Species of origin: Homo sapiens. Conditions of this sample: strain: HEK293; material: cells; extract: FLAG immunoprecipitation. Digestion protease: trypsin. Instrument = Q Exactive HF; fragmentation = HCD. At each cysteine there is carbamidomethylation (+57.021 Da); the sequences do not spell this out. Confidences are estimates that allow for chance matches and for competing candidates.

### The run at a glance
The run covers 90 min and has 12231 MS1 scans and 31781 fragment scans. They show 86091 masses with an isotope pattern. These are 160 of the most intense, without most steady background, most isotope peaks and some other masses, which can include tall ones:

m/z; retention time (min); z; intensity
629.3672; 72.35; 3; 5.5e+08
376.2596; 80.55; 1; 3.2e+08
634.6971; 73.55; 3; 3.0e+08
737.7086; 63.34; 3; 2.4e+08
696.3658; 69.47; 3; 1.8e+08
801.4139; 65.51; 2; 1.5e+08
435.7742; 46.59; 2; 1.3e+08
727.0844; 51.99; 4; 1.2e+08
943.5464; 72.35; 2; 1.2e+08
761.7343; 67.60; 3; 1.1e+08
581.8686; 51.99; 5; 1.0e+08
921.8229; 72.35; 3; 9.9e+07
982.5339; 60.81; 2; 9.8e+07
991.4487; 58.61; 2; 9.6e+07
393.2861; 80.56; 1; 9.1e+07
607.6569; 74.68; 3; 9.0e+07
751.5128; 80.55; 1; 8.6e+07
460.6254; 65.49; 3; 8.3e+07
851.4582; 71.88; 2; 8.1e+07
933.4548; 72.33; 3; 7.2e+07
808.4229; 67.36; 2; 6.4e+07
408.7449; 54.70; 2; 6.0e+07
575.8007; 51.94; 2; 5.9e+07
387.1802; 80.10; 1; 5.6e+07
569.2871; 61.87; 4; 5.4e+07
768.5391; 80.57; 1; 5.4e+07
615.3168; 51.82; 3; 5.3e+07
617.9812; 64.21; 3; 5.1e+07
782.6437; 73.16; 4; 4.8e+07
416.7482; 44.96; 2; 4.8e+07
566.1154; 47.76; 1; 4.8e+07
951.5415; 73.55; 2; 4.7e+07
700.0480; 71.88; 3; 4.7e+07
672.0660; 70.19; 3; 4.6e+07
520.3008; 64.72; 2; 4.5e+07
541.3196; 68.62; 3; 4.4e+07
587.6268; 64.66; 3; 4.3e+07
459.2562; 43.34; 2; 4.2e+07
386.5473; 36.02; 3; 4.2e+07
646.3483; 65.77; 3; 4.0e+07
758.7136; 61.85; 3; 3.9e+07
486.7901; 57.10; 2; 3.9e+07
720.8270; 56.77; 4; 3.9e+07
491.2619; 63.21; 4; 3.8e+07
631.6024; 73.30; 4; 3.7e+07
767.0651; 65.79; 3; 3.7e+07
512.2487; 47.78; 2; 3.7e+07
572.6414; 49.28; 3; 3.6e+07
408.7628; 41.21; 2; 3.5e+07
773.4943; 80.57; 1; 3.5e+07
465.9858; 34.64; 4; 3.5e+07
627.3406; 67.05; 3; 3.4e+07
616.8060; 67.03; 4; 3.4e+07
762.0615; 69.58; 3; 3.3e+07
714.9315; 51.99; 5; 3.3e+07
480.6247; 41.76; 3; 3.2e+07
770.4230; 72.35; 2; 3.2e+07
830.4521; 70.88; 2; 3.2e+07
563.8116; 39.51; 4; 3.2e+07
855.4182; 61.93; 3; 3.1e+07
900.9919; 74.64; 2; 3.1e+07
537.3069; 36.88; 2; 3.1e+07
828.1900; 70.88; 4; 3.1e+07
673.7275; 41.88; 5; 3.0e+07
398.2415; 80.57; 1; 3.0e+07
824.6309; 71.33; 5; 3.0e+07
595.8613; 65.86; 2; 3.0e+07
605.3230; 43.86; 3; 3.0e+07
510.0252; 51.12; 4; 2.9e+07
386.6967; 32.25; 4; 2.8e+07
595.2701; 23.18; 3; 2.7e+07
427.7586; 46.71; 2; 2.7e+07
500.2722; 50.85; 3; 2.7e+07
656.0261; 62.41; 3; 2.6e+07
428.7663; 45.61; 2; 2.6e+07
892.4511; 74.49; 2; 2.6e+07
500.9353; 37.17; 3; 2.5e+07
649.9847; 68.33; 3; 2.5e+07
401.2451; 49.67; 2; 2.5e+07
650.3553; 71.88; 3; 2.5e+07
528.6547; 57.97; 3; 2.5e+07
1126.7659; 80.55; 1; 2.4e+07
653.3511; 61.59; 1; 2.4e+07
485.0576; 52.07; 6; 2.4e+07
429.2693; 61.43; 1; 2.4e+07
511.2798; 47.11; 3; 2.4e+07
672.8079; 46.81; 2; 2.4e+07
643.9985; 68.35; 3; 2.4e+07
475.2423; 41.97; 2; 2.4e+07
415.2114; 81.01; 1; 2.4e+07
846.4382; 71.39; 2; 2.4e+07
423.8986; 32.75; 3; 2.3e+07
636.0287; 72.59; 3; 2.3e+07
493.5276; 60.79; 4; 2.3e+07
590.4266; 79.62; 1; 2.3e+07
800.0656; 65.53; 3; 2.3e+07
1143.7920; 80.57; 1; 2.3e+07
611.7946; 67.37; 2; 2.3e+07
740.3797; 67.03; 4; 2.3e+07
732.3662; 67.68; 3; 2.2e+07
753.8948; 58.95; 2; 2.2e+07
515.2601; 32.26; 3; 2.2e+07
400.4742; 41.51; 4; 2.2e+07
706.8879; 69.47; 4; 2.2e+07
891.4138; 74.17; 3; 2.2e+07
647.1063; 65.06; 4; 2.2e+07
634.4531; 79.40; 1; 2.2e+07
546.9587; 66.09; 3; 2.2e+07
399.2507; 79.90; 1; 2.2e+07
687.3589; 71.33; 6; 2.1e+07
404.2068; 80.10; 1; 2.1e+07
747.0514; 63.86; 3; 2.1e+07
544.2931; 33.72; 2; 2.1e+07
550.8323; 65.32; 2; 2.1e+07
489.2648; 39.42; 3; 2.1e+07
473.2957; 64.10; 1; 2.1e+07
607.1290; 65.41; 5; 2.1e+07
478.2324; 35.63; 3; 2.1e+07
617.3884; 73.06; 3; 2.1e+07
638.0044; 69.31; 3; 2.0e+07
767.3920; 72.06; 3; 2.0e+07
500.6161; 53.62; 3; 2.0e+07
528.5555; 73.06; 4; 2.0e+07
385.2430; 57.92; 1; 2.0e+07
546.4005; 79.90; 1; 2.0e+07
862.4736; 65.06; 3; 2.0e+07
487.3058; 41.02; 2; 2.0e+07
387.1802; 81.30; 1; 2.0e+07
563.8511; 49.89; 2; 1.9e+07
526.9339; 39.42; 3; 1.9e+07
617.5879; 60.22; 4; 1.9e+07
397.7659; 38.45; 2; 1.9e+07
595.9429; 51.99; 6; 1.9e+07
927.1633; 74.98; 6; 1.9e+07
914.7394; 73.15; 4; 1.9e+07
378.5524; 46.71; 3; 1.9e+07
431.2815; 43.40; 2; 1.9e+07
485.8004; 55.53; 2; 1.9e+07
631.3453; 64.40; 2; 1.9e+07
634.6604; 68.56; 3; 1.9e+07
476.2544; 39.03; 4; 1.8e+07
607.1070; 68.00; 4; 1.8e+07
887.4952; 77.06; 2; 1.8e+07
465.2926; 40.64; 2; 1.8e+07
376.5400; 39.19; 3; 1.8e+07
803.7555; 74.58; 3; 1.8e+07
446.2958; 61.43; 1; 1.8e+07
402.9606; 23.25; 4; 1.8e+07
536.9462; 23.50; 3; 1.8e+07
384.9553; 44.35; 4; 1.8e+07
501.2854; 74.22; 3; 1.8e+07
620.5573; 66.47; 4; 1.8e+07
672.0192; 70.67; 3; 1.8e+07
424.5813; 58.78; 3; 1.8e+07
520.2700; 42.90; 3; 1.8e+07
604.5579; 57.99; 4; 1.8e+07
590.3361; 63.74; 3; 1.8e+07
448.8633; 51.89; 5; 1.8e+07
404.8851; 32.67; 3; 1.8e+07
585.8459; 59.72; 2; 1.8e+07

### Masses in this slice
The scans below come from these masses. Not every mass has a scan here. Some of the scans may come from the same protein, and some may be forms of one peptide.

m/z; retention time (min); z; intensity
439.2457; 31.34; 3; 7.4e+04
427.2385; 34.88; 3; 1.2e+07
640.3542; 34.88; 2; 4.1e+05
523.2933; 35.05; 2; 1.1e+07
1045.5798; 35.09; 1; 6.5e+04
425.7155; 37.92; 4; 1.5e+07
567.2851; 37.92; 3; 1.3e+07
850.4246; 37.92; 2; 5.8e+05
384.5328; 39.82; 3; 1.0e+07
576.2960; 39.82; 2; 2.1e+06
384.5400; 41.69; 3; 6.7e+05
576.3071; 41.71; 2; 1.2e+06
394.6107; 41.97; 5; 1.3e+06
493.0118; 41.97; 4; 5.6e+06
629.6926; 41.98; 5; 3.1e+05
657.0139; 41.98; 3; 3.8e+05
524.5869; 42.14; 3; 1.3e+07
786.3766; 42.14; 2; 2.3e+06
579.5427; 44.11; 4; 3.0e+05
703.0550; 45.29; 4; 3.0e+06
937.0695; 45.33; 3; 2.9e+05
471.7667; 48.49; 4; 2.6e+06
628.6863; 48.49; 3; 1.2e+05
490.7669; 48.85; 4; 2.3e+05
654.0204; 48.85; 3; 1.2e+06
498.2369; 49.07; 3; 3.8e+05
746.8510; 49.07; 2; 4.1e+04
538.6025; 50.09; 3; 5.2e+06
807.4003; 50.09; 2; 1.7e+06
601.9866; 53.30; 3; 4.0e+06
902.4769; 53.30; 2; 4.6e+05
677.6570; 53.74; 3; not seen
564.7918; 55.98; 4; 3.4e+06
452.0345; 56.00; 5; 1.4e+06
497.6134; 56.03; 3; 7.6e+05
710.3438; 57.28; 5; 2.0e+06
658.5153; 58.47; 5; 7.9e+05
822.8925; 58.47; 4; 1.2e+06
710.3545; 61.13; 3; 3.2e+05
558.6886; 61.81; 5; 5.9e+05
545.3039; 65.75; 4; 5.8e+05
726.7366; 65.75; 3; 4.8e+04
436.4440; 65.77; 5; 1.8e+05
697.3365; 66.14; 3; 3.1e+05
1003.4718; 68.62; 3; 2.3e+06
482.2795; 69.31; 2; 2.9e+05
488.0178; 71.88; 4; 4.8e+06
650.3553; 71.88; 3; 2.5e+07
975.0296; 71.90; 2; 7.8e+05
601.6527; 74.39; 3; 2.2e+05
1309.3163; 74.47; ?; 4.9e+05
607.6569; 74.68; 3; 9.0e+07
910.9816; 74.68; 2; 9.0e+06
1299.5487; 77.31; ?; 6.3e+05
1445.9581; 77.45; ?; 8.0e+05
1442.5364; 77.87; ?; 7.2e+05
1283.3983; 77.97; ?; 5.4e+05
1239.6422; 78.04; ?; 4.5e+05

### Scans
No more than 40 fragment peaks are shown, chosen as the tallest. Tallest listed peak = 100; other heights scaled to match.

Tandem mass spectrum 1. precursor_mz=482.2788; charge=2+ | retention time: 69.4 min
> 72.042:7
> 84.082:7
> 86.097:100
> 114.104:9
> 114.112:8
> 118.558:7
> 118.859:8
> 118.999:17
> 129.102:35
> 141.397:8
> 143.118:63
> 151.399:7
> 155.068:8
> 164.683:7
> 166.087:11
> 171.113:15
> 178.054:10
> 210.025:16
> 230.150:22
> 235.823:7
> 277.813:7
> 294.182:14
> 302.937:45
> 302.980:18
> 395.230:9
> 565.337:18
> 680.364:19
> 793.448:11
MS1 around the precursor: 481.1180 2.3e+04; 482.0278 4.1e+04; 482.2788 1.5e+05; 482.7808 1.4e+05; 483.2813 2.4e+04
Match: GLIDGLTKF
P(correct): 99%
Peak labels: 166.087 y1; 294.182 y2; 395.230 y3; 565.337 y5; 680.364 y6; 793.448 y7; 171.113 b2; 143.118 a2; 230.150 internal TK; 84.082 immonium K-NH3; 86.097 immonium L/I

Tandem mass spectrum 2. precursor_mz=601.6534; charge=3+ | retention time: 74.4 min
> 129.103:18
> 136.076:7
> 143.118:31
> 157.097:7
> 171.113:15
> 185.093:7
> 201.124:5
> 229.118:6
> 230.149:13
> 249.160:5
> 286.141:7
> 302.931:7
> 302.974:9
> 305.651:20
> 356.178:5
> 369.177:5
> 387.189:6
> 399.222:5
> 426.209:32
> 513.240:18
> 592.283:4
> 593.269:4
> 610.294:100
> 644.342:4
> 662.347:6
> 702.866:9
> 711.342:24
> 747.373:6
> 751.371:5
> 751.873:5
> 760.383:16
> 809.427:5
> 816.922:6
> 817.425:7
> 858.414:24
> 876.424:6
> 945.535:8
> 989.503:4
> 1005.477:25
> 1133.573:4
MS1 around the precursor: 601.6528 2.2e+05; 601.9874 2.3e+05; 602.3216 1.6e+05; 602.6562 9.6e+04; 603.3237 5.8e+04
Compared with scan 1, this peptide measures about 839.40 Da heavier. The peaks in common include scan 1's b2. Moved by the same mass: that scan's y1 to 1005.477 (y9 here), y2 to 1133.573 (y10 here).
Match: GLIDGLTKFFTPSPD(-18.01)GR
P(correct): 85%
Peak labels: 426.209 y4; 513.240 y5; 610.294 y6; 305.651 y6²⁺; 711.342 y7; 356.178 y7²⁺; 858.414 y8; 1005.477 y9; 1133.573 y10; 702.866 y13²⁺; 760.383 y14²⁺; 816.922 y15²⁺; 171.113 b2; 399.222 b4; 945.535 b9; 592.283 y6-H2O; 593.269 y6-NH3; 751.371 y14-H2O²⁺; 751.873 y14-NH3²⁺; 143.118 a2; 157.097 internal PS-CO; 185.093 internal PS; 201.124 internal ID-CO; 229.118 internal ID; 230.149 internal TK; 286.141 internal IDG; 387.189 internal DGLT; 817.425 y15²⁺ 13C

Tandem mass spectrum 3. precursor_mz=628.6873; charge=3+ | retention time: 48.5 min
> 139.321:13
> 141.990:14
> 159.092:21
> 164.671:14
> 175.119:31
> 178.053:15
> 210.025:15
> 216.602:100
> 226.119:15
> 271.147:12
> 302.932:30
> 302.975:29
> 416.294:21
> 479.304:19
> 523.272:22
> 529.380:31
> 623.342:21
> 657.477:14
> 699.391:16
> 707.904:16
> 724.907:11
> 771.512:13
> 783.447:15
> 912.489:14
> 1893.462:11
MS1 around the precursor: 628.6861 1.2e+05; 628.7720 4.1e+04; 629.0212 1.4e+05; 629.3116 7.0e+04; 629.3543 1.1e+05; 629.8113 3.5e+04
Match: LDNKQNVDWNKLIKR
P(correct): 90%
Peak labels: 175.119 y1; 416.294 y3; 529.380 y4; 657.477 y5; 771.512 y6; 479.304 y7²⁺; 159.092 immonium W

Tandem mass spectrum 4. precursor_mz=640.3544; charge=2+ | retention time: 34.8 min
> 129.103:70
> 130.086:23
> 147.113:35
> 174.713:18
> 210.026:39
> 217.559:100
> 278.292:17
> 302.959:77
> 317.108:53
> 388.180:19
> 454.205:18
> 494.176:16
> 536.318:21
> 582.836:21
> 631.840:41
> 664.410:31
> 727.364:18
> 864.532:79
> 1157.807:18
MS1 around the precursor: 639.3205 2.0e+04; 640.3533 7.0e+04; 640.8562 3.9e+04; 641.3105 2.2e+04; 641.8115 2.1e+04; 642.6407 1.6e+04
Match: DSNVSLKFNKK
P(correct): 99%
Peak labels: 147.113 y1; 536.318 y4; 664.410 y5; 864.532 y7; 582.836 y10²⁺; 317.108 b3; 129.103 y1-H2O; 130.086 y1-NH3; 727.364 b7-NH3; 631.840 p-NH3²⁺; 388.180 internal SNVS

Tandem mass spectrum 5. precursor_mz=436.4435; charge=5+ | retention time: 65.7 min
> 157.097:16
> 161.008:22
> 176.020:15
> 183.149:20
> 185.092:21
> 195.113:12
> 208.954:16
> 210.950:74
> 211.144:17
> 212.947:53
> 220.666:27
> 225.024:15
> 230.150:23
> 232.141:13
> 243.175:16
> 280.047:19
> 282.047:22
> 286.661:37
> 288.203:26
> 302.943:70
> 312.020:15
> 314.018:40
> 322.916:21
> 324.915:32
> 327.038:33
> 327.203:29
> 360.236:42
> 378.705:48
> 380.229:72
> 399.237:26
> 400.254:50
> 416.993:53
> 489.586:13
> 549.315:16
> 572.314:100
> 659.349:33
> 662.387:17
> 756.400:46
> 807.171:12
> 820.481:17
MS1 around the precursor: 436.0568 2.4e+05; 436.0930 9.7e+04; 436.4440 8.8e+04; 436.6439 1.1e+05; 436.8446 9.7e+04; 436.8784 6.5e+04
Match: TKGLIDGLTKFFTPSPDGRK
P(correct): 90%
Peak labels: 360.236 y3; 572.314 y5; 286.661 y5²⁺; 659.349 y6; 756.400 y7; 378.705 y7²⁺; 230.150 b2; 400.254 b4

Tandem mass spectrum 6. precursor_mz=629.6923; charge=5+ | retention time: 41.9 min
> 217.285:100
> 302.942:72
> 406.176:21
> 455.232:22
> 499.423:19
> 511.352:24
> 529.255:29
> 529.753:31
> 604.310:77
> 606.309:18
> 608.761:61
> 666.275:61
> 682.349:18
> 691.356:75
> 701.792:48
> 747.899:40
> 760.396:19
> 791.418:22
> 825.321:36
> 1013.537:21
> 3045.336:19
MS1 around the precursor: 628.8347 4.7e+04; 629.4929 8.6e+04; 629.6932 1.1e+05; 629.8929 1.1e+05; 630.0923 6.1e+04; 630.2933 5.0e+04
Match: EQNREKKPEELISCADCGNSGHPSCLK selected as M+1
P(correct): 90%
Peak labels: 604.310 y5; 608.761 y11²⁺; 406.176 y11³⁺; 666.275 y12²⁺; 701.792 y13²⁺; 825.321 y15²⁺; 691.356 b11²⁺; 747.899 b12²⁺; 791.418 b13²⁺; 682.349 b11-H2O²⁺

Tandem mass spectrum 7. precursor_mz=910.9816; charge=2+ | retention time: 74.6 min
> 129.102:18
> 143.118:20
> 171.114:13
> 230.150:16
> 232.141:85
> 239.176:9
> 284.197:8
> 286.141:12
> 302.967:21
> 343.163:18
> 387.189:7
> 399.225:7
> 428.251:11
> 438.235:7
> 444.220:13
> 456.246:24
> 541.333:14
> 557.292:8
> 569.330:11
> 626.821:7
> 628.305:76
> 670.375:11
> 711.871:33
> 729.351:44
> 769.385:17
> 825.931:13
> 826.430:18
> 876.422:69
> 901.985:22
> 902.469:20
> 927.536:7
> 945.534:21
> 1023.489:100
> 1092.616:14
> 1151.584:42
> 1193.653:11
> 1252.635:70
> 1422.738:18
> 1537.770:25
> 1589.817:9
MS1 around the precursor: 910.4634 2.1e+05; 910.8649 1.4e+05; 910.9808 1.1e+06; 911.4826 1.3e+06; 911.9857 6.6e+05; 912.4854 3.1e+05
Against scan 2, the neutral mass is about 18.01 Da heavier. Shared peaks include scan 2's b2, b4 and b9. Moved by the same mass: that scan's y4 to 444.220, y6 to 628.305, y7 to 729.351, y8 to 876.422, y9 to 1023.489.
Match: GLIDGLTKFFTPSPDGR
P(correct): 99%
Peak labels: 232.141 y2; 444.220 y4; 628.305 y6; 729.351 y7; 876.422 y8; 1023.489 y9; 1151.584 y10; 1252.635 y11; 626.821 y11²⁺; 1422.738 y13; 711.871 y13²⁺; 1537.770 y14; 769.385 y14²⁺; 825.931 y15²⁺; 171.114 b2; 284.197 b3; 399.225 b4; 456.246 b5; 569.330 b6; 670.375 b7; 945.534 b9; 1092.616 b10; 1193.653 b11; 1589.817 b15; 438.235 b5-H2O; 927.536 b9-H2O; 143.118 a2; 428.251 a5; 541.333 a6; 901.985 p-H2O²⁺; 902.469 p-NH3²⁺; 230.150 internal TK; 286.141 internal IDG; 387.189 internal DGLT; 826.430 y15²⁺ 13C

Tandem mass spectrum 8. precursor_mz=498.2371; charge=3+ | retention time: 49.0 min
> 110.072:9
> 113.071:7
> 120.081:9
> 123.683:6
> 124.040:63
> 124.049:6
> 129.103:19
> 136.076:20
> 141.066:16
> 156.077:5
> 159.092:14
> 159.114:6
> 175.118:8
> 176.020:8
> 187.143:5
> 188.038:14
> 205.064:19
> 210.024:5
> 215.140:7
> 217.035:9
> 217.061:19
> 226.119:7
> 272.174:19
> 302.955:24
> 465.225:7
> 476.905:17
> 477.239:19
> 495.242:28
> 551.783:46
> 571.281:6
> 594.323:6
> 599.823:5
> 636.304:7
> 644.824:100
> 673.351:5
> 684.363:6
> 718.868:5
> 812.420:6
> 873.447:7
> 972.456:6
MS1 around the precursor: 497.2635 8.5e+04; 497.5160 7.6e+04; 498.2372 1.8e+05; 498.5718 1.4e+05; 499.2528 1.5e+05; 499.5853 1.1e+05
Match: GM(+15.99)WICQICRPR
P(correct): 99%
Peak labels: 175.118 y1; 272.174 y2; 495.242 y7²⁺; 551.783 y8²⁺; 644.824 y9²⁺; 205.064 b2; 571.281 y4-NH3; 684.363 y5-NH3; 812.420 y6-NH3; 972.456 y7-NH3; 636.304 y9-NH3²⁺; 141.066 b2-CH4SO; 476.905 p-CH4SO³⁺; 159.092 immonium W; 477.239 p-CH4SO³⁺ 13C

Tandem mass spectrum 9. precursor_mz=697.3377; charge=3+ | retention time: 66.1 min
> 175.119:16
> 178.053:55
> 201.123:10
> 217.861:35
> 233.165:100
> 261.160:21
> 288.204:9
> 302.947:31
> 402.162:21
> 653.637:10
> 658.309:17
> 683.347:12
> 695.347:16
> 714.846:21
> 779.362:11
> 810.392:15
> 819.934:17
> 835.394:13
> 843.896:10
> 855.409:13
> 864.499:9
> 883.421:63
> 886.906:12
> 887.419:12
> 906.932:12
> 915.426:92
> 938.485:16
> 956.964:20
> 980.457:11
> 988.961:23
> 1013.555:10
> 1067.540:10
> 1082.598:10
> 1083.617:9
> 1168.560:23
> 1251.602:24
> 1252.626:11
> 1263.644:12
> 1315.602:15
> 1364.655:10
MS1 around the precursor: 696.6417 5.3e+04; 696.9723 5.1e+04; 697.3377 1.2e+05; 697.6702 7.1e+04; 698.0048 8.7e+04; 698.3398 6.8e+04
Match: LFGSQEIM(+15.99)TEKDMELFR
P(correct): 99%
Peak labels: 175.119 y1; 695.347 y5; 810.392 y6; 938.485 y7; 1067.540 y8; 1168.560 y9; 1315.602 y10; 658.309 y10²⁺; 714.846 y11²⁺; 779.362 y12²⁺; 886.906 y14²⁺; 915.426 y15²⁺; 988.961 y16²⁺; 261.160 b2; 1251.602 y10-CH4SO; 883.421 y15-CH4SO²⁺; 956.964 y16-CH4SO²⁺; 980.457 y16-NH3²⁺; 233.165 a2; 402.162 internal GSQE

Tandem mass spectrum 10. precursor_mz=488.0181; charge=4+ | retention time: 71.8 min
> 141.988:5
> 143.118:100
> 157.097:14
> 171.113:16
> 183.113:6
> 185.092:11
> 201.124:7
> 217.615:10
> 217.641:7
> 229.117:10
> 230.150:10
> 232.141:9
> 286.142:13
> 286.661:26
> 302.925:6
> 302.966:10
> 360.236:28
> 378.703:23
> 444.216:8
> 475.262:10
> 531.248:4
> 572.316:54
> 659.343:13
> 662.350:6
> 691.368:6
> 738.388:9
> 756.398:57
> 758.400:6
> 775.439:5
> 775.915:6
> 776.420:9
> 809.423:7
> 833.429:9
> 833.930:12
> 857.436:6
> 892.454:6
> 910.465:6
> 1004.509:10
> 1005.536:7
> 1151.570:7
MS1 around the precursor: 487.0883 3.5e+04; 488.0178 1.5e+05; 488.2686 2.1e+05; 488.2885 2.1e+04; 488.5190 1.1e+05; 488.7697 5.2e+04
Compared with scan 7, the neutral mass is about 128.09 Da heavier. Shared peaks include that scan's b2. Shifted by that mass: that scan's y2 to 360.236 (y3 here), y4 to 572.316 (y5 here), y6 to 756.398 (y7 here), y7 to 857.436 (y8 here), y8 to 1004.509 (y9 here).
Match: GLIDGLTKFFTPSPDGRK
P(correct): 99%
Peak labels: 360.236 y3; 475.262 y4; 572.316 y5; 286.661 y5²⁺; 659.343 y6; 756.398 y7; 378.703 y7²⁺; 857.436 y8; 1004.509 y9; 1151.570 y10; 775.915 y14²⁺; 833.429 y15²⁺; 171.113 b2; 738.388 y7-H2O; 143.118 a2; 157.097 internal PS-CO; 185.092 internal PS; 201.124 internal ID-CO; 229.117 internal ID; 230.150 internal TK; 286.142 internal IDG; 776.420 y14²⁺ 13C; 833.930 y15²⁺ 13C

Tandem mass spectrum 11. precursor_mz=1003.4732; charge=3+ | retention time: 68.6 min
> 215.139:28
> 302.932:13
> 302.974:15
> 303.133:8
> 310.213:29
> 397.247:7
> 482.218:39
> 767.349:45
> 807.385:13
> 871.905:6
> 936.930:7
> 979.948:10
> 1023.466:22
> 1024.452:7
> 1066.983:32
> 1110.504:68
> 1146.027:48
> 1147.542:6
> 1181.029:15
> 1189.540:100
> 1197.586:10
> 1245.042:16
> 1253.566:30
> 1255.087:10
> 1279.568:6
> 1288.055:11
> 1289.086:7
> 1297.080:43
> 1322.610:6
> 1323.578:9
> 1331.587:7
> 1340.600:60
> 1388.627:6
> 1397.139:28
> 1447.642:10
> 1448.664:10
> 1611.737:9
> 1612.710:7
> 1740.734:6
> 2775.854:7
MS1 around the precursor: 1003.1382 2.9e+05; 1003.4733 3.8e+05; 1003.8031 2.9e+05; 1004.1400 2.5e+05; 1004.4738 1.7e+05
Match: ITLSSQSASSSSEEGYLERIDGLDFCR selected as M+1
P(correct): 99%
Peak labels: 482.218 y3; 767.349 y6; 807.385 y13²⁺; 871.905 y14²⁺; 979.948 y16²⁺; 1023.466 y17²⁺; 1066.983 y18²⁺; 1110.504 y19²⁺; 1146.027 y20²⁺; 1189.540 y21²⁺; 1253.566 y22²⁺; 1297.080 y23²⁺; 1340.600 y24²⁺; 1397.139 y25²⁺; 1447.642 y26²⁺; 215.139 b2; 1181.029 y21-NH3²⁺; 1245.042 y22-NH3²⁺; 1288.055 y23-H2O²⁺; 1331.587 y24-H2O²⁺; 1388.627 y25-NH3²⁺; 310.213 b3-H2O; 397.247 b4-H2O; 1197.586 b23-NH3²⁺; 1255.087 b24-NH3²⁺

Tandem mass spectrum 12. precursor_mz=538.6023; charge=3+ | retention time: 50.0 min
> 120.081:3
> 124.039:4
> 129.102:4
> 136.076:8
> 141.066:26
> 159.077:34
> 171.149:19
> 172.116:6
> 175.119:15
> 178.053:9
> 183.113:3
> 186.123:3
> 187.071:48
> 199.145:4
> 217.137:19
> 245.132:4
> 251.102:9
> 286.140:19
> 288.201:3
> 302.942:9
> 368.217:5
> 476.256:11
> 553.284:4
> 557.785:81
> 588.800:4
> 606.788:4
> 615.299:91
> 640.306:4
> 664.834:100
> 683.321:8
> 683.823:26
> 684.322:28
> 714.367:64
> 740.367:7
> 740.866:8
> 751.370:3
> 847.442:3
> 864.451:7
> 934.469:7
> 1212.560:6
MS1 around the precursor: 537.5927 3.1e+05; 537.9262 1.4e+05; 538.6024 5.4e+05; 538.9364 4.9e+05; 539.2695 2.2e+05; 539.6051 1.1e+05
Match: GEVVDYSEQYRIR
P(correct): 99%
Peak labels: 175.119 y1; 288.201 y2; 368.217 y5²⁺; 476.256 y7²⁺; 557.785 y8²⁺; 615.299 y9²⁺; 664.834 y10²⁺; 714.367 y11²⁺; 187.071 b2; 286.140 b3; 847.442 y6-NH3; 934.469 y7-NH3; 1212.560 y9-NH3; 606.788 y9-NH3²⁺; 159.077 a2; 171.149 internal VV-CO; 199.145 internal VV; 251.102 internal YS; 136.076 immonium Y

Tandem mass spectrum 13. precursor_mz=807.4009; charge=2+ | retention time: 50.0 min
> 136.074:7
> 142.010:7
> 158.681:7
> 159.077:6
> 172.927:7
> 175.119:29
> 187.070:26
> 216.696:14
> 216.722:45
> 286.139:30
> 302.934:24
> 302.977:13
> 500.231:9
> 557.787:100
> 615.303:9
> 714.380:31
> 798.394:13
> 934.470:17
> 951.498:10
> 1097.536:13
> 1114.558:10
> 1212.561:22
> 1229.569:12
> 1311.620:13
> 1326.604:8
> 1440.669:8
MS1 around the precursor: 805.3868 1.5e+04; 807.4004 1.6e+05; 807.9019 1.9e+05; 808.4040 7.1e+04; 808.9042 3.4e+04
The same neutral mass as scan 12, in a different charge state and at about the same time. The peaks in common include scan 12's b2, b3, y1, y8²⁺, y9²⁺ and y11²⁺.
Match: GEVVDYSEQYRIR
P(correct): 99%
Peak labels: 175.119 y1; 951.498 y7; 1114.558 y8; 557.787 y8²⁺; 1229.569 y9; 615.303 y9²⁺; 714.380 y11²⁺; 187.070 b2; 286.139 b3; 500.231 b5; 1326.604 b11; 934.470 y7-NH3; 1097.536 y8-NH3; 1212.561 y9-NH3; 1311.620 y10-NH3; 159.077 a2; 798.394 p-H2O²⁺; 136.074 immonium Y

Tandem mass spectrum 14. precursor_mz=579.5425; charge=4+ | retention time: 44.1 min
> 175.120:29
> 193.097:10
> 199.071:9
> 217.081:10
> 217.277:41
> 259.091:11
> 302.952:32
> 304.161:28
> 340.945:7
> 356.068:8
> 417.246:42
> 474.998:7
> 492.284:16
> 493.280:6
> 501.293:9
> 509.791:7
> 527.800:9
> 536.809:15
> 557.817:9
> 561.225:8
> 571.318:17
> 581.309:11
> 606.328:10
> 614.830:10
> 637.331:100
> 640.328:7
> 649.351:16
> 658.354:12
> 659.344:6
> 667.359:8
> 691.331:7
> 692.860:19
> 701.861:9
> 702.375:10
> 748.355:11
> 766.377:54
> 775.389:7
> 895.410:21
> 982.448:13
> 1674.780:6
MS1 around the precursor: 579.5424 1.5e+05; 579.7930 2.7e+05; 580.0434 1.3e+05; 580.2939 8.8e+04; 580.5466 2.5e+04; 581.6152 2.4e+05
Match: RKITLSSQSASSSSEEGYLER
P(correct): 90%
Peak labels: 175.120 y1; 304.161 y2; 417.246 y3; 637.331 y5; 766.377 y6; 895.410 y7; 982.448 y8; 501.293 b9²⁺; 536.809 b10²⁺; 667.359 b13²⁺; 775.389 b15²⁺; 748.355 y6-H2O; 492.284 b9-H2O²⁺; 527.800 b10-H2O²⁺; 571.318 b11-H2O²⁺; 614.830 b12-H2O²⁺; 658.354 b13-H2O²⁺; 701.861 b14-H2O²⁺; 199.071 internal SE-H2O; 217.081 internal SE; 259.091 internal EE

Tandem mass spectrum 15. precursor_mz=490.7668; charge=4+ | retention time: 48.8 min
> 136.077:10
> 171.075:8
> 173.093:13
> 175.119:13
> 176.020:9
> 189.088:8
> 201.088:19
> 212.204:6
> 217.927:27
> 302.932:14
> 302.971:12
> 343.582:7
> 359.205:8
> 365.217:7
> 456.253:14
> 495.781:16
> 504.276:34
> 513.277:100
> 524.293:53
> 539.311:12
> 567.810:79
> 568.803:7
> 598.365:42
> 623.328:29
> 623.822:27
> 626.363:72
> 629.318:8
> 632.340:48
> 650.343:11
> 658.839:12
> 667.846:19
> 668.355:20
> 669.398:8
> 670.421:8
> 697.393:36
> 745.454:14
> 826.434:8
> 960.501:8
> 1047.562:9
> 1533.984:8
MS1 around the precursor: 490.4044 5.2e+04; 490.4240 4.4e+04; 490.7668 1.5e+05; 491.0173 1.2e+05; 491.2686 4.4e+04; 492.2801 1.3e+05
Match: RAVEGLAESGGSTLKSIER
P(correct): 99%
Peak labels: 175.119 y1; 504.276 y4; 745.454 y6; 495.781 y9²⁺; 1047.562 y10; 524.293 y10²⁺; 567.810 y11²⁺; 632.340 y12²⁺; 667.846 y13²⁺; 456.253 b4; 513.277 b5; 626.363 b6; 697.393 b7; 826.434 b8; 623.328 y12-H2O²⁺; 623.822 y12-NH3²⁺; 658.839 y13-H2O²⁺; 598.365 a6; 669.398 a7; 171.075 internal ST-H2O; 173.093 internal AE-CO; 189.088 internal ST; 201.088 internal AE

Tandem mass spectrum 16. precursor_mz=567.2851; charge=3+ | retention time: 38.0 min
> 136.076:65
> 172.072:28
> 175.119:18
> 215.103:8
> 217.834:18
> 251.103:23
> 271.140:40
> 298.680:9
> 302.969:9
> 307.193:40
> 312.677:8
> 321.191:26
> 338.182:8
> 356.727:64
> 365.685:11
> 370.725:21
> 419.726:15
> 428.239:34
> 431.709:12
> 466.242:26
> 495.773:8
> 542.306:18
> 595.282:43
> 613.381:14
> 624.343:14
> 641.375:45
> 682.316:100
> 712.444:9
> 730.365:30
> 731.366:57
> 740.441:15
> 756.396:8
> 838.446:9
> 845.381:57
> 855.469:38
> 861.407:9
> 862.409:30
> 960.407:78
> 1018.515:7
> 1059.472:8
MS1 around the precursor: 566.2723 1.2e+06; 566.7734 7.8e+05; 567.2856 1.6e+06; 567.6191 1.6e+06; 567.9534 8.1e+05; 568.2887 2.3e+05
Match: KARGEVVDYSEQYR
P(correct): 99%
Peak labels: 175.119 y1; 338.182 y2; 466.242 y3; 595.282 y4; 682.316 y5; 845.381 y6; 960.407 y7; 1059.472 y8; 542.306 b5; 641.375 b6; 321.191 b6²⁺; 740.441 b7; 370.725 b7²⁺; 855.469 b8; 428.239 b8²⁺; 624.343 b6-NH3; 312.677 b6-NH3²⁺; 838.446 b8-NH3; 419.726 b8-NH3²⁺; 613.381 a6; 712.444 a7; 215.103 internal VD; 251.103 internal YS; 136.076 immonium Y

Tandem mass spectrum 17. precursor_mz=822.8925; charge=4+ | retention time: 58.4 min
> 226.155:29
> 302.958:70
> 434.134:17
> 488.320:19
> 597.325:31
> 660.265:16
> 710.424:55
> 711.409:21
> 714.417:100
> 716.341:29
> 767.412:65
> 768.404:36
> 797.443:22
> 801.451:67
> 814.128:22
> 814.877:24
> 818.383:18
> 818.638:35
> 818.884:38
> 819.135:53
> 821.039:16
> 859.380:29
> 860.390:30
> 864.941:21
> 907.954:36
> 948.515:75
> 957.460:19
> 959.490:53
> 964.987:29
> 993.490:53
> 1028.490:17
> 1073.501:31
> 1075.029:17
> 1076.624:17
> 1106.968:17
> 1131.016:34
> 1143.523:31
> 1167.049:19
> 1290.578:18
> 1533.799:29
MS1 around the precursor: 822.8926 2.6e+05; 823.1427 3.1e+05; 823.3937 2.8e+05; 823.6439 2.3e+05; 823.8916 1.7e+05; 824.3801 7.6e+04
Match: KPEELISCADCGNSGHPSCLKFSPELTVR
P(correct): 99%
Peak labels: 488.320 y4; 714.417 y6; 801.451 y7; 948.515 y8; 1076.624 y9; 1533.799 y13; 767.412 y13²⁺; 907.954 y16²⁺; 964.987 y17²⁺; 993.490 y18²⁺; 1073.501 y19²⁺; 1131.016 y20²⁺; 860.390 y23³⁺; 226.155 b2; 597.325 b5; 797.443 b7; 957.460 b8; 1028.490 b9; 1143.523 b10; 1106.968 b20²⁺; 818.383 p-H2O⁴⁺; 818.638 p-NH3⁴⁺; 434.134 internal SCAD; 818.884 p-NH3⁴⁺ 13C; 819.135 p-NH3⁴⁺ 13C2

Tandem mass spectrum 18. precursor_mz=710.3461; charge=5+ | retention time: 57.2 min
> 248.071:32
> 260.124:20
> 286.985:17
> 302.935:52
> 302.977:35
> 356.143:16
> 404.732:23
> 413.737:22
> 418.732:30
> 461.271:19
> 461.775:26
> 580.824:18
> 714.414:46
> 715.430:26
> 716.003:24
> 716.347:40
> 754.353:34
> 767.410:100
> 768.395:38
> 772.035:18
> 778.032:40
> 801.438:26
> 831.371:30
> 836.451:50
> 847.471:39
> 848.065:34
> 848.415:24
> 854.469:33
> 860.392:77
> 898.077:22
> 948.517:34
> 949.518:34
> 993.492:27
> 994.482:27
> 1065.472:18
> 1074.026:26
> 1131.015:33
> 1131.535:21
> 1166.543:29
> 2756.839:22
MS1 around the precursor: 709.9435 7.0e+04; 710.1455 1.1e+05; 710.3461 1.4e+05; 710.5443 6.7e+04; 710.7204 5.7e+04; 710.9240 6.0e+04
Match: EKKPEELISCADCGNSGHPSCLKFSPELTVR selected as M+2
P(correct): 90%
Peak labels: 714.414 y6; 801.438 y7; 948.517 y8; 767.410 y13²⁺; 993.492 y18²⁺; 716.003 y19³⁺; 1131.015 y20²⁺; 754.353 y20³⁺; 1166.543 y21²⁺; 778.032 y21³⁺; 831.371 y22³⁺; 860.392 y23³⁺; 898.077 y24³⁺; 854.469 b7; 836.451 b7-H2O; 418.732 b7-H2O²⁺; 949.518 b8-H2O; 248.071 internal SC; 356.143 internal PEE

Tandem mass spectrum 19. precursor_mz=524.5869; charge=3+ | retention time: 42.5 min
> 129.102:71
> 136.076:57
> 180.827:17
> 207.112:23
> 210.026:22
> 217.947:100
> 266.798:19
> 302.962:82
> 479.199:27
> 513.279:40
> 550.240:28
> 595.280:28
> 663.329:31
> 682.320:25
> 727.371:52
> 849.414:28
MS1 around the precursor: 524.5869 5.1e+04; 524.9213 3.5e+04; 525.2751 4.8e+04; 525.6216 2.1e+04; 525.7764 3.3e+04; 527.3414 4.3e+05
Against scan 16, the neutral mass is about 128.09 Da lighter. Shared peaks include that scan's y4 and y5. Moved by the same mass: that scan's b6 to 513.279 (b5 here), b8 to 727.371 (b7 here).
Match: ARGEVVDYSEQYR
P(correct): 90%
Peak labels: 595.280 y4; 682.320 y5; 513.279 b5; 727.371 b7; 136.076 immonium Y

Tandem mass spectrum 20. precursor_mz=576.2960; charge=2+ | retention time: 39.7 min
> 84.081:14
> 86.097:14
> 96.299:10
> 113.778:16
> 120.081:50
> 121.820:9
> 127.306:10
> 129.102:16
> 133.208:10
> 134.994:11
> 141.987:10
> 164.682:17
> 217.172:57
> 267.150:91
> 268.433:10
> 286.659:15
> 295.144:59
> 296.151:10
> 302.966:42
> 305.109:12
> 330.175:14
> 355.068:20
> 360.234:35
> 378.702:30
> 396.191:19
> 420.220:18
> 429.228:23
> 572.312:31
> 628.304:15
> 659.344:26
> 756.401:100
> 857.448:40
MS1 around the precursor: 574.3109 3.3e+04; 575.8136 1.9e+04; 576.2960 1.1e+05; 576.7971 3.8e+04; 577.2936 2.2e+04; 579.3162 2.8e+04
Relative to scan 10, the neutral mass is about 797.47 Da lighter. Recurring here: that scan's y3, y5, y5²⁺, y6, y7, y7²⁺ and y8.
Match: FFTPSPDGRK
P(correct): 99%
Peak labels: 360.234 y3; 572.312 y5; 286.659 y5²⁺; 659.344 y6; 330.175 y6²⁺; 756.401 y7; 378.702 y7²⁺; 857.448 y8; 429.228 y8²⁺; 295.144 b2; 396.191 b3; 129.102 y1-H2O; 420.220 y8-H2O²⁺; 267.150 a2; 84.081 immonium K-NH3; 120.081 immonium F

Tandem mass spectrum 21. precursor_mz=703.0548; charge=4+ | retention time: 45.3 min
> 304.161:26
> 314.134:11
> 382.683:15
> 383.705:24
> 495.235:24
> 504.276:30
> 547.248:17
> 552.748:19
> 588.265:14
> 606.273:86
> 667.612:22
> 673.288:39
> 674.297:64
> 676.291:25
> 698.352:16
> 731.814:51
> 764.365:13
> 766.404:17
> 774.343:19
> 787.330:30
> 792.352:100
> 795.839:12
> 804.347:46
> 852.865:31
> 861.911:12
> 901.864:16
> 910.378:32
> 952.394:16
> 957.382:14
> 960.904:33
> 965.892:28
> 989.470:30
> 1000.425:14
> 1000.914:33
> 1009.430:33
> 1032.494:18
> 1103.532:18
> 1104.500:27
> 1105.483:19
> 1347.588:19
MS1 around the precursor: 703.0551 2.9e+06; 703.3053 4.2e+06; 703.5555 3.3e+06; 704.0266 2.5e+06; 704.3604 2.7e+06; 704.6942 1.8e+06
Match: KSSTSDWPTDNQDGWDGKQENEER
P(correct): 99%
Peak labels: 304.161 y2; 547.248 y4; 676.291 y5; 804.347 y6; 989.470 y8; 495.235 y8²⁺; 1104.500 y9; 552.748 y9²⁺; 795.839 y13²⁺; 852.865 y14²⁺; 910.378 y15²⁺; 960.904 y16²⁺; 1009.430 y17²⁺; 673.288 y17³⁺; 606.273 b6; 792.352 b7; 1105.483 b10; 1347.588 b12; 674.297 b12²⁺; 731.814 b13²⁺; 787.330 y6-NH3; 952.394 y16-NH3²⁺; 1000.425 y17-H2O²⁺; 1000.914 y17-NH3²⁺; 588.265 b6-H2O; 774.343 b7-H2O; 901.864 b16-H2O²⁺; 314.134 internal PTD

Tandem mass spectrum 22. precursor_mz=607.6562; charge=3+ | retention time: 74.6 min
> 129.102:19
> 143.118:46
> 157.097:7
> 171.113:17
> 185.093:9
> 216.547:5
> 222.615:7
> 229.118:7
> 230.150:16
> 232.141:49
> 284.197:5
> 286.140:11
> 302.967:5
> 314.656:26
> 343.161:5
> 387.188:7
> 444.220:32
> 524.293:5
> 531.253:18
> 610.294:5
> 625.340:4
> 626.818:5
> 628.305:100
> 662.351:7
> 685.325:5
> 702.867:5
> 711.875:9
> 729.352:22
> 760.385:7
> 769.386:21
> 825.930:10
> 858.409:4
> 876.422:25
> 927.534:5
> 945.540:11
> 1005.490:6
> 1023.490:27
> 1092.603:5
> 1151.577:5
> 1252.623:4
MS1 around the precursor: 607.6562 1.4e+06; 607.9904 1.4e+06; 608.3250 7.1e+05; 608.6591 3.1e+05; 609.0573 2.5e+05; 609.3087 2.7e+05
The same neutral mass as scan 7, in a different charge state and at about the same time. Shared peaks include that scan's y8, y9, y10, y11, y11²⁺, y13²⁺, y14²⁺ and y15²⁺.
Match: GLIDGLTKFFTPSPDGR
P(correct): 99%
Peak labels: 232.141 y2; 444.220 y4; 222.615 y4²⁺; 531.253 y5; 628.305 y6; 314.656 y6²⁺; 729.352 y7; 876.422 y8; 1023.490 y9; 1151.577 y10; 1252.623 y11; 626.818 y11²⁺; 711.875 y13²⁺; 769.386 y14²⁺; 825.930 y15²⁺; 171.113 b2; 284.197 b3; 945.540 b9; 1092.603 b10; 610.294 y6-H2O; 858.409 y8-H2O; 702.867 y13-H2O²⁺; 760.385 y14-H2O²⁺; 927.534 b9-H2O; 143.118 a2; 157.097 internal PS-CO; 185.093 internal PS; 229.118 internal ID; 230.150 internal TK; 286.140 internal IDG; 387.188 internal DGLT

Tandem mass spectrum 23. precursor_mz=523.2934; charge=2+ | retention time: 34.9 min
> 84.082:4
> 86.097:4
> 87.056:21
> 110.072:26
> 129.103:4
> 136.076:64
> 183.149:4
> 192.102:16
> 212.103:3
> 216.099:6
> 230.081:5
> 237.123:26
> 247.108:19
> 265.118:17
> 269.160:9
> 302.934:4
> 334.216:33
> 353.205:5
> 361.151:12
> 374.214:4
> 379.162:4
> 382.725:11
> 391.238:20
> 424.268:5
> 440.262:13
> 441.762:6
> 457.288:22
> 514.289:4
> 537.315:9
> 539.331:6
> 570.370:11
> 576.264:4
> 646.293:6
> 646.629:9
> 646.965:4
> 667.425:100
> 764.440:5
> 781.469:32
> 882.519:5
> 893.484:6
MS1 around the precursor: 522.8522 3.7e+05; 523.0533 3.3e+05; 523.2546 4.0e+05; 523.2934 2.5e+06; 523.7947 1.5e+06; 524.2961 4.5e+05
Match: YTNPIGRPK
P(correct): 99%
Peak labels: 457.288 y4; 570.370 y5; 667.425 y6; 334.216 y6²⁺; 781.469 y7; 391.238 y7²⁺; 882.519 y8; 441.762 y8²⁺; 265.118 b2; 379.162 b3; 129.103 y1-H2O; 440.262 y4-NH3; 764.440 y7-NH3; 382.725 y7-NH3²⁺; 247.108 b2-H2O; 361.151 b3-H2O; 237.123 a2; 514.289 p-H2O²⁺; 212.103 internal NP; 216.099 internal TN; 424.268 internal PIGR; 84.082 immonium K-NH3; 86.097 immonium L/I; 87.056 immonium N; 136.076 immonium Y

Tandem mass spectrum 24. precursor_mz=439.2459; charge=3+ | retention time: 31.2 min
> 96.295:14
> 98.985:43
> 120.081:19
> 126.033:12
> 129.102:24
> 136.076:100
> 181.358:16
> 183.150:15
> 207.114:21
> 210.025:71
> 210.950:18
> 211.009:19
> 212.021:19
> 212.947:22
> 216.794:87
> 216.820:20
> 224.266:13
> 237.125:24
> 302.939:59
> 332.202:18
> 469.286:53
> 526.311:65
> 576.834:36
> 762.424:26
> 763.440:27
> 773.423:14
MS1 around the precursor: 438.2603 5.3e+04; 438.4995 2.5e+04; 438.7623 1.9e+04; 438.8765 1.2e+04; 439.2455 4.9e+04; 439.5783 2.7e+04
Against scan 23, the neutral mass is about 270.14 Da heavier. Moved by the same mass, divided by the ion's charge: that scan's y6²⁺ to 469.286 (y8²⁺ here), y7²⁺ to 526.311 (y9²⁺ here), y8²⁺ to 576.834 (y10²⁺ here).
Match: YTNPIGRPKNR
P(correct): 90%
Peak labels: 469.286 y8²⁺; 526.311 y9²⁺; 576.834 y10²⁺; 237.125 a2; 136.076 immonium Y

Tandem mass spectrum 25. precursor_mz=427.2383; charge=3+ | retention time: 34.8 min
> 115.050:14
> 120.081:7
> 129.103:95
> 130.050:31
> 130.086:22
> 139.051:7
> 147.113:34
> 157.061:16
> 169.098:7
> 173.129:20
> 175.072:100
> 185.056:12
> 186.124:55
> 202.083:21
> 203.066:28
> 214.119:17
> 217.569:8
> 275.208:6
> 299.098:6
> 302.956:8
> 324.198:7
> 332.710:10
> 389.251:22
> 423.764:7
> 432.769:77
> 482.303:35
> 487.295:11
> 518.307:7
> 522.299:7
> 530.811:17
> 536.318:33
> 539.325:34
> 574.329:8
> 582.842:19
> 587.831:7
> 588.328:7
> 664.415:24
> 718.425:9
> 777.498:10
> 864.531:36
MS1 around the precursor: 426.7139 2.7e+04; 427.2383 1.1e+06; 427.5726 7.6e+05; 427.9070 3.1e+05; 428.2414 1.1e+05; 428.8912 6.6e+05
Same neutral mass as scan 4, in a different charge state and at about the same time. Recurring here: that scan's y1, y4, y5, y7 and y10²⁺.
Match: DSNVSLKFNKK
P(correct): 99%
Peak labels: 147.113 y1; 275.208 y2; 389.251 y3; 536.318 y4; 664.415 y5; 332.710 y5²⁺; 777.498 y6; 864.531 y7; 432.769 y7²⁺; 482.303 y8²⁺; 539.325 y9²⁺; 582.842 y10²⁺; 203.066 b2; 129.103 y1-H2O; 130.086 y1-NH3; 518.307 y4-H2O; 324.198 y5-NH3²⁺; 423.764 y7-H2O²⁺; 530.811 y9-NH3²⁺; 574.329 y10-NH3²⁺; 185.056 b2-H2O; 299.098 b3-H2O; 175.072 a2; 186.124 internal NV-CO; 202.083 internal SN; 214.119 internal NV; 120.081 immonium F

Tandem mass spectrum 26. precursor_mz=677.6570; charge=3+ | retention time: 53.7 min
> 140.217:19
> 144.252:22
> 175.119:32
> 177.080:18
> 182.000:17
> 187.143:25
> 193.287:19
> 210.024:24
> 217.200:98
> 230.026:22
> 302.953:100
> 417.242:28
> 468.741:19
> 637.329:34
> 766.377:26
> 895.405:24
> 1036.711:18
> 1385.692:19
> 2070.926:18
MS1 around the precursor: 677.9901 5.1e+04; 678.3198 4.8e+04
Against scan 14, this peptide measures about 284.19 Da lighter. Recurring here: scan 14's y1, y3, y5, y6 and y7.
Match: ITLSSQSASSSSEEGYLER
P(correct): 90%
Peak labels: 175.119 y1; 417.242 y3; 637.329 y5; 766.377 y6; 895.405 y7; 187.143 a2

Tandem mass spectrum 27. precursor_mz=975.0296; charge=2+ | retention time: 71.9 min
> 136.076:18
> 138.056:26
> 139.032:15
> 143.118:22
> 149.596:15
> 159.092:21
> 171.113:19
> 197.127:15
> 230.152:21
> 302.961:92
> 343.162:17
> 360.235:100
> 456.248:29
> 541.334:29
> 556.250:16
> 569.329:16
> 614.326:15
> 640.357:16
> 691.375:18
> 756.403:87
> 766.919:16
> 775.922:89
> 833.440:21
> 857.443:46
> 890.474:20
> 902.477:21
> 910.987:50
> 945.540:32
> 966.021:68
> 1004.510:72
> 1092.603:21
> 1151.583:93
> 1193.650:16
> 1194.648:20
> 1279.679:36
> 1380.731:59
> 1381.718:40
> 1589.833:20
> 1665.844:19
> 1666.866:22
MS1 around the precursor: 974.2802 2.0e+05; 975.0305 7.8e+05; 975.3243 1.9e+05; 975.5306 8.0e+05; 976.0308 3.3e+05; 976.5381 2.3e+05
The same neutral mass as scan 10, in a different charge state and at about the same time. The peaks in common include that scan's b2, y3, y7, y8, y9, y10, y14²⁺ and y15²⁺.
Match: GLIDGLTKFFTPSPDGRK
P(correct): 99%
Peak labels: 360.235 y3; 756.403 y7; 857.443 y8; 1004.510 y9; 1151.583 y10; 1279.679 y11; 1380.731 y12; 775.922 y14²⁺; 1665.844 y15; 833.440 y15²⁺; 171.113 b2; 456.248 b5; 569.329 b6; 945.540 b9; 1092.603 b10; 1193.650 b11; 1589.833 b15; 766.919 y14-H2O²⁺; 143.118 a2; 541.334 a6; 966.021 p-H2O²⁺; 230.152 internal TK; 1194.648 b11 13C

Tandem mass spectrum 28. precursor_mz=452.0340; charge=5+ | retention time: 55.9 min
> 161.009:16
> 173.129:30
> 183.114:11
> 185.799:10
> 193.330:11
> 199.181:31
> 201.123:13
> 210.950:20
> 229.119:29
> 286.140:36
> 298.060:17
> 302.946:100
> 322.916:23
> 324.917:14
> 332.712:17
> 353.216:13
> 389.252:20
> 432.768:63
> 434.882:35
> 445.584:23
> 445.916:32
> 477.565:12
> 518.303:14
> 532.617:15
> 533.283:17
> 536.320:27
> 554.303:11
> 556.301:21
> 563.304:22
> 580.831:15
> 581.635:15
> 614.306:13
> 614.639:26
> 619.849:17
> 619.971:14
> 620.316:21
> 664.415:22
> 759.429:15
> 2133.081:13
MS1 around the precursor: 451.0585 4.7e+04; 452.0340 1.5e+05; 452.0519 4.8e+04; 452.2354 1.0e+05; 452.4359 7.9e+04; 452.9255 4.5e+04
Compared with scan 25, the neutral mass is about 976.44 Da heavier. Recurring here: that scan's y3, y4, y5, y5²⁺ and y7²⁺.
Match: IDGLDFCRDSNVSLKFNKK
P(correct): 99%
Peak labels: 389.252 y3; 536.320 y4; 664.415 y5; 332.712 y5²⁺; 432.768 y7²⁺; 532.617 y13³⁺; 581.635 y14³⁺; 229.119 b2; 286.140 b3; 201.123 a2

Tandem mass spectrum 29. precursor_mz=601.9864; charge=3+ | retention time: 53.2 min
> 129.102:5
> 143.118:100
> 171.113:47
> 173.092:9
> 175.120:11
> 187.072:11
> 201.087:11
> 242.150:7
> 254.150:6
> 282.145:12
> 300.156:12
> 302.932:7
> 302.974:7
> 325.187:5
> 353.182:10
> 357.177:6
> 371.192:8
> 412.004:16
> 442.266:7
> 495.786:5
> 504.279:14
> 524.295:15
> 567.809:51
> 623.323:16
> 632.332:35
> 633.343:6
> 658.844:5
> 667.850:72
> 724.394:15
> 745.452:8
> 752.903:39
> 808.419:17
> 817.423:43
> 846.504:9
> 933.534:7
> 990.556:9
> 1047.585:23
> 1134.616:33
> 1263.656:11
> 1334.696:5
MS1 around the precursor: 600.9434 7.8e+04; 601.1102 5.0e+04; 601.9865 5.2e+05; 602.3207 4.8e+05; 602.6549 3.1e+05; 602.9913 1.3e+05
Compared with scan 15, the neutral mass is about 156.10 Da lighter. The peaks in common include scan 15's y4, y6, y9²⁺, y10, y10²⁺, y11²⁺, y12²⁺ and y13²⁺. Moved by the same mass: scan 15's b4 to 300.156 (b3 here), b5 to 357.177 (b4 here).
Match: AVEGLAESGGSTLKSIER
P(correct): 99%
Peak labels: 175.120 y1; 504.279 y4; 745.452 y6; 846.504 y7; 933.534 y8; 990.556 y9; 495.786 y9²⁺; 1047.585 y10; 524.295 y10²⁺; 1134.616 y11; 567.809 y11²⁺; 1263.656 y12; 632.332 y12²⁺; 1334.696 y13; 667.850 y13²⁺; 724.394 y14²⁺; 752.903 y15²⁺; 817.423 y16²⁺; 171.113 b2; 300.156 b3; 357.177 b4; 623.323 y12-H2O²⁺; 658.844 y13-H2O²⁺; 808.419 y16-H2O²⁺; 282.145 b3-H2O; 143.118 a2; 173.092 internal AE-CO; 187.072 internal EG; 201.087 internal AE; 242.150 internal GLA; 371.192 internal EGLA

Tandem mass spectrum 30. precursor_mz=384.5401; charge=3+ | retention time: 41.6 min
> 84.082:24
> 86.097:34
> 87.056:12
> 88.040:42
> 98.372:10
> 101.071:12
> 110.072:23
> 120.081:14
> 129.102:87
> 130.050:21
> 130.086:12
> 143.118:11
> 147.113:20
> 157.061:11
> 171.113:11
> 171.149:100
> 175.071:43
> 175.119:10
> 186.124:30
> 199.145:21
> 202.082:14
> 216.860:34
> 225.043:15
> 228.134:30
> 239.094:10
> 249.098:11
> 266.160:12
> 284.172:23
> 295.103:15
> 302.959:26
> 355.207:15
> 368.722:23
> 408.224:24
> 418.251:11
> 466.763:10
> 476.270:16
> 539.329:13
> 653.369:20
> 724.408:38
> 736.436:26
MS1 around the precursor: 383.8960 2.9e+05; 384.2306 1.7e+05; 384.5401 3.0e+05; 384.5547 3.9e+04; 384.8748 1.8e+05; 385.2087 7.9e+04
Compared with scan 25, the neutral mass is about 128.09 Da lighter. The peaks in common include that scan's y1. Moved by the same mass, divided by the ion's charge: scan 25's y4 to 408.224 (y3 here), y7 to 736.436 (y6 here), y7²⁺ to 368.722 (y6²⁺ here), y8²⁺ to 418.251 (y7²⁺ here).
Match: DSNVSLKFNK
P(correct): 90%
Peak labels: 147.113 y1; 408.224 y3; 736.436 y6; 368.722 y6²⁺; 418.251 y7²⁺; 129.102 y1-H2O; 130.086 y1-NH3; 466.763 y8-NH3²⁺; 88.040 a1; 175.071 a2; 84.082 immonium K-NH3; 86.097 immonium L/I; 87.056 immonium N; 120.081 immonium F
Probably co-isolated: VVAGVANALAHK (3+, m/z 383.90): 199.145 b2; 284.172 y2; 355.207 y3; 539.329 y5; 653.369 y6; 724.408 y7

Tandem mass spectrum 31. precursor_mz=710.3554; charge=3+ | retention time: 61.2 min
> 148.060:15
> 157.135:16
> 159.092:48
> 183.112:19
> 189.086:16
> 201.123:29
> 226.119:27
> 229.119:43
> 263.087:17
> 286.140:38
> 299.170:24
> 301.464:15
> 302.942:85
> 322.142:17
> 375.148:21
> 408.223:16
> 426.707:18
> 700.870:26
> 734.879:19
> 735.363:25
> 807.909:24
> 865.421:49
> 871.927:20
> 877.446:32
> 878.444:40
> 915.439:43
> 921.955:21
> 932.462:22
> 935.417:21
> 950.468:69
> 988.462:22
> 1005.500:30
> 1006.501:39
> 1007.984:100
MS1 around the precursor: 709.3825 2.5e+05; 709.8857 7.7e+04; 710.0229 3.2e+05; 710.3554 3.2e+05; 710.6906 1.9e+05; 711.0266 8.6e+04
Match: IDGLDFCRDSNVSLKFNK selected as M+1
P(correct): 90%
Peak labels: 408.223 y3; 807.909 y13²⁺; 865.421 y14²⁺; 921.955 y15²⁺; 950.468 y16²⁺; 1007.984 y17²⁺; 229.119 b2; 286.140 b3; 201.123 a2

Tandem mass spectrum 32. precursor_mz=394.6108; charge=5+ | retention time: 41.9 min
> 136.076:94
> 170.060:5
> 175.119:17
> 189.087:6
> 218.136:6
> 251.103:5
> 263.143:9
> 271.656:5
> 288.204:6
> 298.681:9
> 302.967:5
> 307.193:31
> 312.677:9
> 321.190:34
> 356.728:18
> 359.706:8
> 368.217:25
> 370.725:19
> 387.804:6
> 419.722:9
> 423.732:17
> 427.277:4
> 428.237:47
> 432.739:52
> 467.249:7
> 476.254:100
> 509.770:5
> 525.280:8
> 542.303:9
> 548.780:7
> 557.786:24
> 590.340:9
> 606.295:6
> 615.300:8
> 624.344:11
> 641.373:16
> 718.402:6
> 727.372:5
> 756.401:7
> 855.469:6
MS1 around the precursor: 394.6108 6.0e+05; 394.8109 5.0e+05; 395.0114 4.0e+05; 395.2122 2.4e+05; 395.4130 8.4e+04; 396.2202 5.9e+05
Against scan 16, this peptide measures about 269.18 Da heavier. The peaks in common include that scan's b5, b6, b6²⁺, b7²⁺, b8, b8²⁺ and y1.
Match: KARGEVVDYSEQYRIR
P(correct): 99%
Peak labels: 175.119 y1; 288.204 y2; 368.217 y5²⁺; 432.739 y6²⁺; 476.254 y7²⁺; 557.786 y8²⁺; 615.300 y9²⁺; 542.303 b5; 271.656 b5²⁺; 641.373 b6; 321.190 b6²⁺; 370.725 b7²⁺; 855.469 b8; 428.237 b8²⁺; 509.770 b9²⁺; 427.277 y3-NH3; 590.340 y4-NH3; 718.402 y5-NH3; 359.706 y5-NH3²⁺; 423.732 y6-H2O²⁺; 467.249 y7-H2O²⁺; 548.780 y8-H2O²⁺; 606.295 y9-H2O²⁺; 525.280 b5-NH3; 263.143 b5-NH3²⁺; 624.344 b6-NH3; 312.677 b6-NH3²⁺; 419.722 b8-NH3²⁺; 251.103 internal YS; 136.076 immonium Y

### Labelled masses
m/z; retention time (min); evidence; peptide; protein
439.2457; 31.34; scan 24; YTNPIGRPKNR; KAT6A
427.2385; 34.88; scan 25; DSNVSLKFNKK; KAT6A
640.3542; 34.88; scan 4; DSNVSLKFNKK; KAT6A
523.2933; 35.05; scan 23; YTNPIGRPK; KAT6A
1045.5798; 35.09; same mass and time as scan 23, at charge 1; YTNPIGRPK; KAT6A
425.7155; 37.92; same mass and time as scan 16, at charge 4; KARGEVVDYSEQYR; KAT6A
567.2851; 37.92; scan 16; KARGEVVDYSEQYR; KAT6A
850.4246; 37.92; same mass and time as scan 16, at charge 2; KARGEVVDYSEQYR; KAT6A
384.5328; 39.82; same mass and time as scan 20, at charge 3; FFTPSPDGRK; KAT6A
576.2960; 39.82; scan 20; FFTPSPDGRK; KAT6A
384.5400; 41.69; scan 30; DSNVSLKFNK; KAT6A
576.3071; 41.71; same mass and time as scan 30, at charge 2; DSNVSLKFNK; KAT6A
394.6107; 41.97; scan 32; KARGEVVDYSEQYRIR; KAT6A
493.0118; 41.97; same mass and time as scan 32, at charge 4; KARGEVVDYSEQYRIR; KAT6A
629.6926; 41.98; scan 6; EQNREKKPEELISCADCGNSGHPSCLK selected as M+1; KAT6A
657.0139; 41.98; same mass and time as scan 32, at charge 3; KARGEVVDYSEQYRIR; KAT6A
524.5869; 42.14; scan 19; ARGEVVDYSEQYR; KAT6A
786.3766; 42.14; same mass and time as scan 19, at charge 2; ARGEVVDYSEQYR; KAT6A
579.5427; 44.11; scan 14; RKITLSSQSASSSSEEGYLER; KAT6A
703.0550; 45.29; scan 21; KSSTSDWPTDNQDGWDGKQENEER; KAT6A
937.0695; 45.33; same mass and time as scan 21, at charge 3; KSSTSDWPTDNQDGWDGKQENEER; KAT6A
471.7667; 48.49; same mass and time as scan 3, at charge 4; LDNKQNVDWNKLIKR; KAT6A
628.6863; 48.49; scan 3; LDNKQNVDWNKLIKR; KAT6A
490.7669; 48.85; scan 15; RAVEGLAESGGSTLKSIER; KAT6A
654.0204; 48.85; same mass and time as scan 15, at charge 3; RAVEGLAESGGSTLKSIER; KAT6A
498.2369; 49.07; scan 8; GM(+15.99)WICQICRPR; KAT6A
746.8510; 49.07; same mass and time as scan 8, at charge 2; GM(+15.99)WICQICRPR; KAT6A
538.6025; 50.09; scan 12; GEVVDYSEQYRIR; KAT6A
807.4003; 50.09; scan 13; GEVVDYSEQYRIR; KAT6A
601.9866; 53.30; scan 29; AVEGLAESGGSTLKSIER; KAT6A
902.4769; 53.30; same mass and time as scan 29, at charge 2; AVEGLAESGGSTLKSIER; KAT6A
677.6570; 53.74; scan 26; ITLSSQSASSSSEEGYLER; KAT6A
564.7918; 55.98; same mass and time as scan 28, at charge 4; IDGLDFCRDSNVSLKFNKK; KAT6A
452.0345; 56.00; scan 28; IDGLDFCRDSNVSLKFNKK; KAT6A
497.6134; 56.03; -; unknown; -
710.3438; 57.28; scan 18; EKKPEELISCADCGNSGHPSCLKFSPELTVR selected as M+2; KAT6A
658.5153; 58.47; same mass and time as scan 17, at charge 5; KPEELISCADCGNSGHPSCLKFSPELTVR; KAT6A
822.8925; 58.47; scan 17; KPEELISCADCGNSGHPSCLKFSPELTVR; KAT6A
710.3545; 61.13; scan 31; IDGLDFCRDSNVSLKFNK selected as M+1; KAT6A
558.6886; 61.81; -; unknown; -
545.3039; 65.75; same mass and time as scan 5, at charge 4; TKGLIDGLTKFFTPSPDGRK; KAT6A
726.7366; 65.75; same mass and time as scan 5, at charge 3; TKGLIDGLTKFFTPSPDGRK; KAT6A
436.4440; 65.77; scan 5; TKGLIDGLTKFFTPSPDGRK; KAT6A
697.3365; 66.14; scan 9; LFGSQEIM(+15.99)TEKDMELFR; KAT6A
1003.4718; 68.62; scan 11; ITLSSQSASSSSEEGYLERIDGLDFCR selected as M+1; KAT6A
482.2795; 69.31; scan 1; GLIDGLTKF; KAT6A (or a close relative)
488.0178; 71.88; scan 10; GLIDGLTKFFTPSPDGRK; KAT6A
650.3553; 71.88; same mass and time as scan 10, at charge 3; GLIDGLTKFFTPSPDGRK; KAT6A
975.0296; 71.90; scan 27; GLIDGLTKFFTPSPDGRK; KAT6A
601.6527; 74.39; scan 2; GLIDGLTKFFTPSPD(-18.01)GR; KAT6A (or a close relative)
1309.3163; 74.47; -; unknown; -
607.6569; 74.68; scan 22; GLIDGLTKFFTPSPDGR; KAT6A (or a close relative)
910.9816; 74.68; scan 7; GLIDGLTKFFTPSPDGR; KAT6A (or a close relative)
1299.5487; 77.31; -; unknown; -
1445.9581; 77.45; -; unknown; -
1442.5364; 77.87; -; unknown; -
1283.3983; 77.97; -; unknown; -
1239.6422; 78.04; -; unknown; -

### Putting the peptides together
- Scans 1, 2, 3, 4, 5, 6, 7, 8, 9, 10, 11, 12, 13, 14, 15, 16, 17, 18, 19, 20, 21, 22, 23, 24, 25, 26, 27, 28, 29, 30, 31 and 32: 27 peptides of Histone acetyltransferase KAT6A (KAT6A, Q92794). These scans cover residues 91-123, 217-251, 303-313, 331-341, 366-440 and 446-486 of its 2004 residues. 2 of the peptides could also come from a close relative.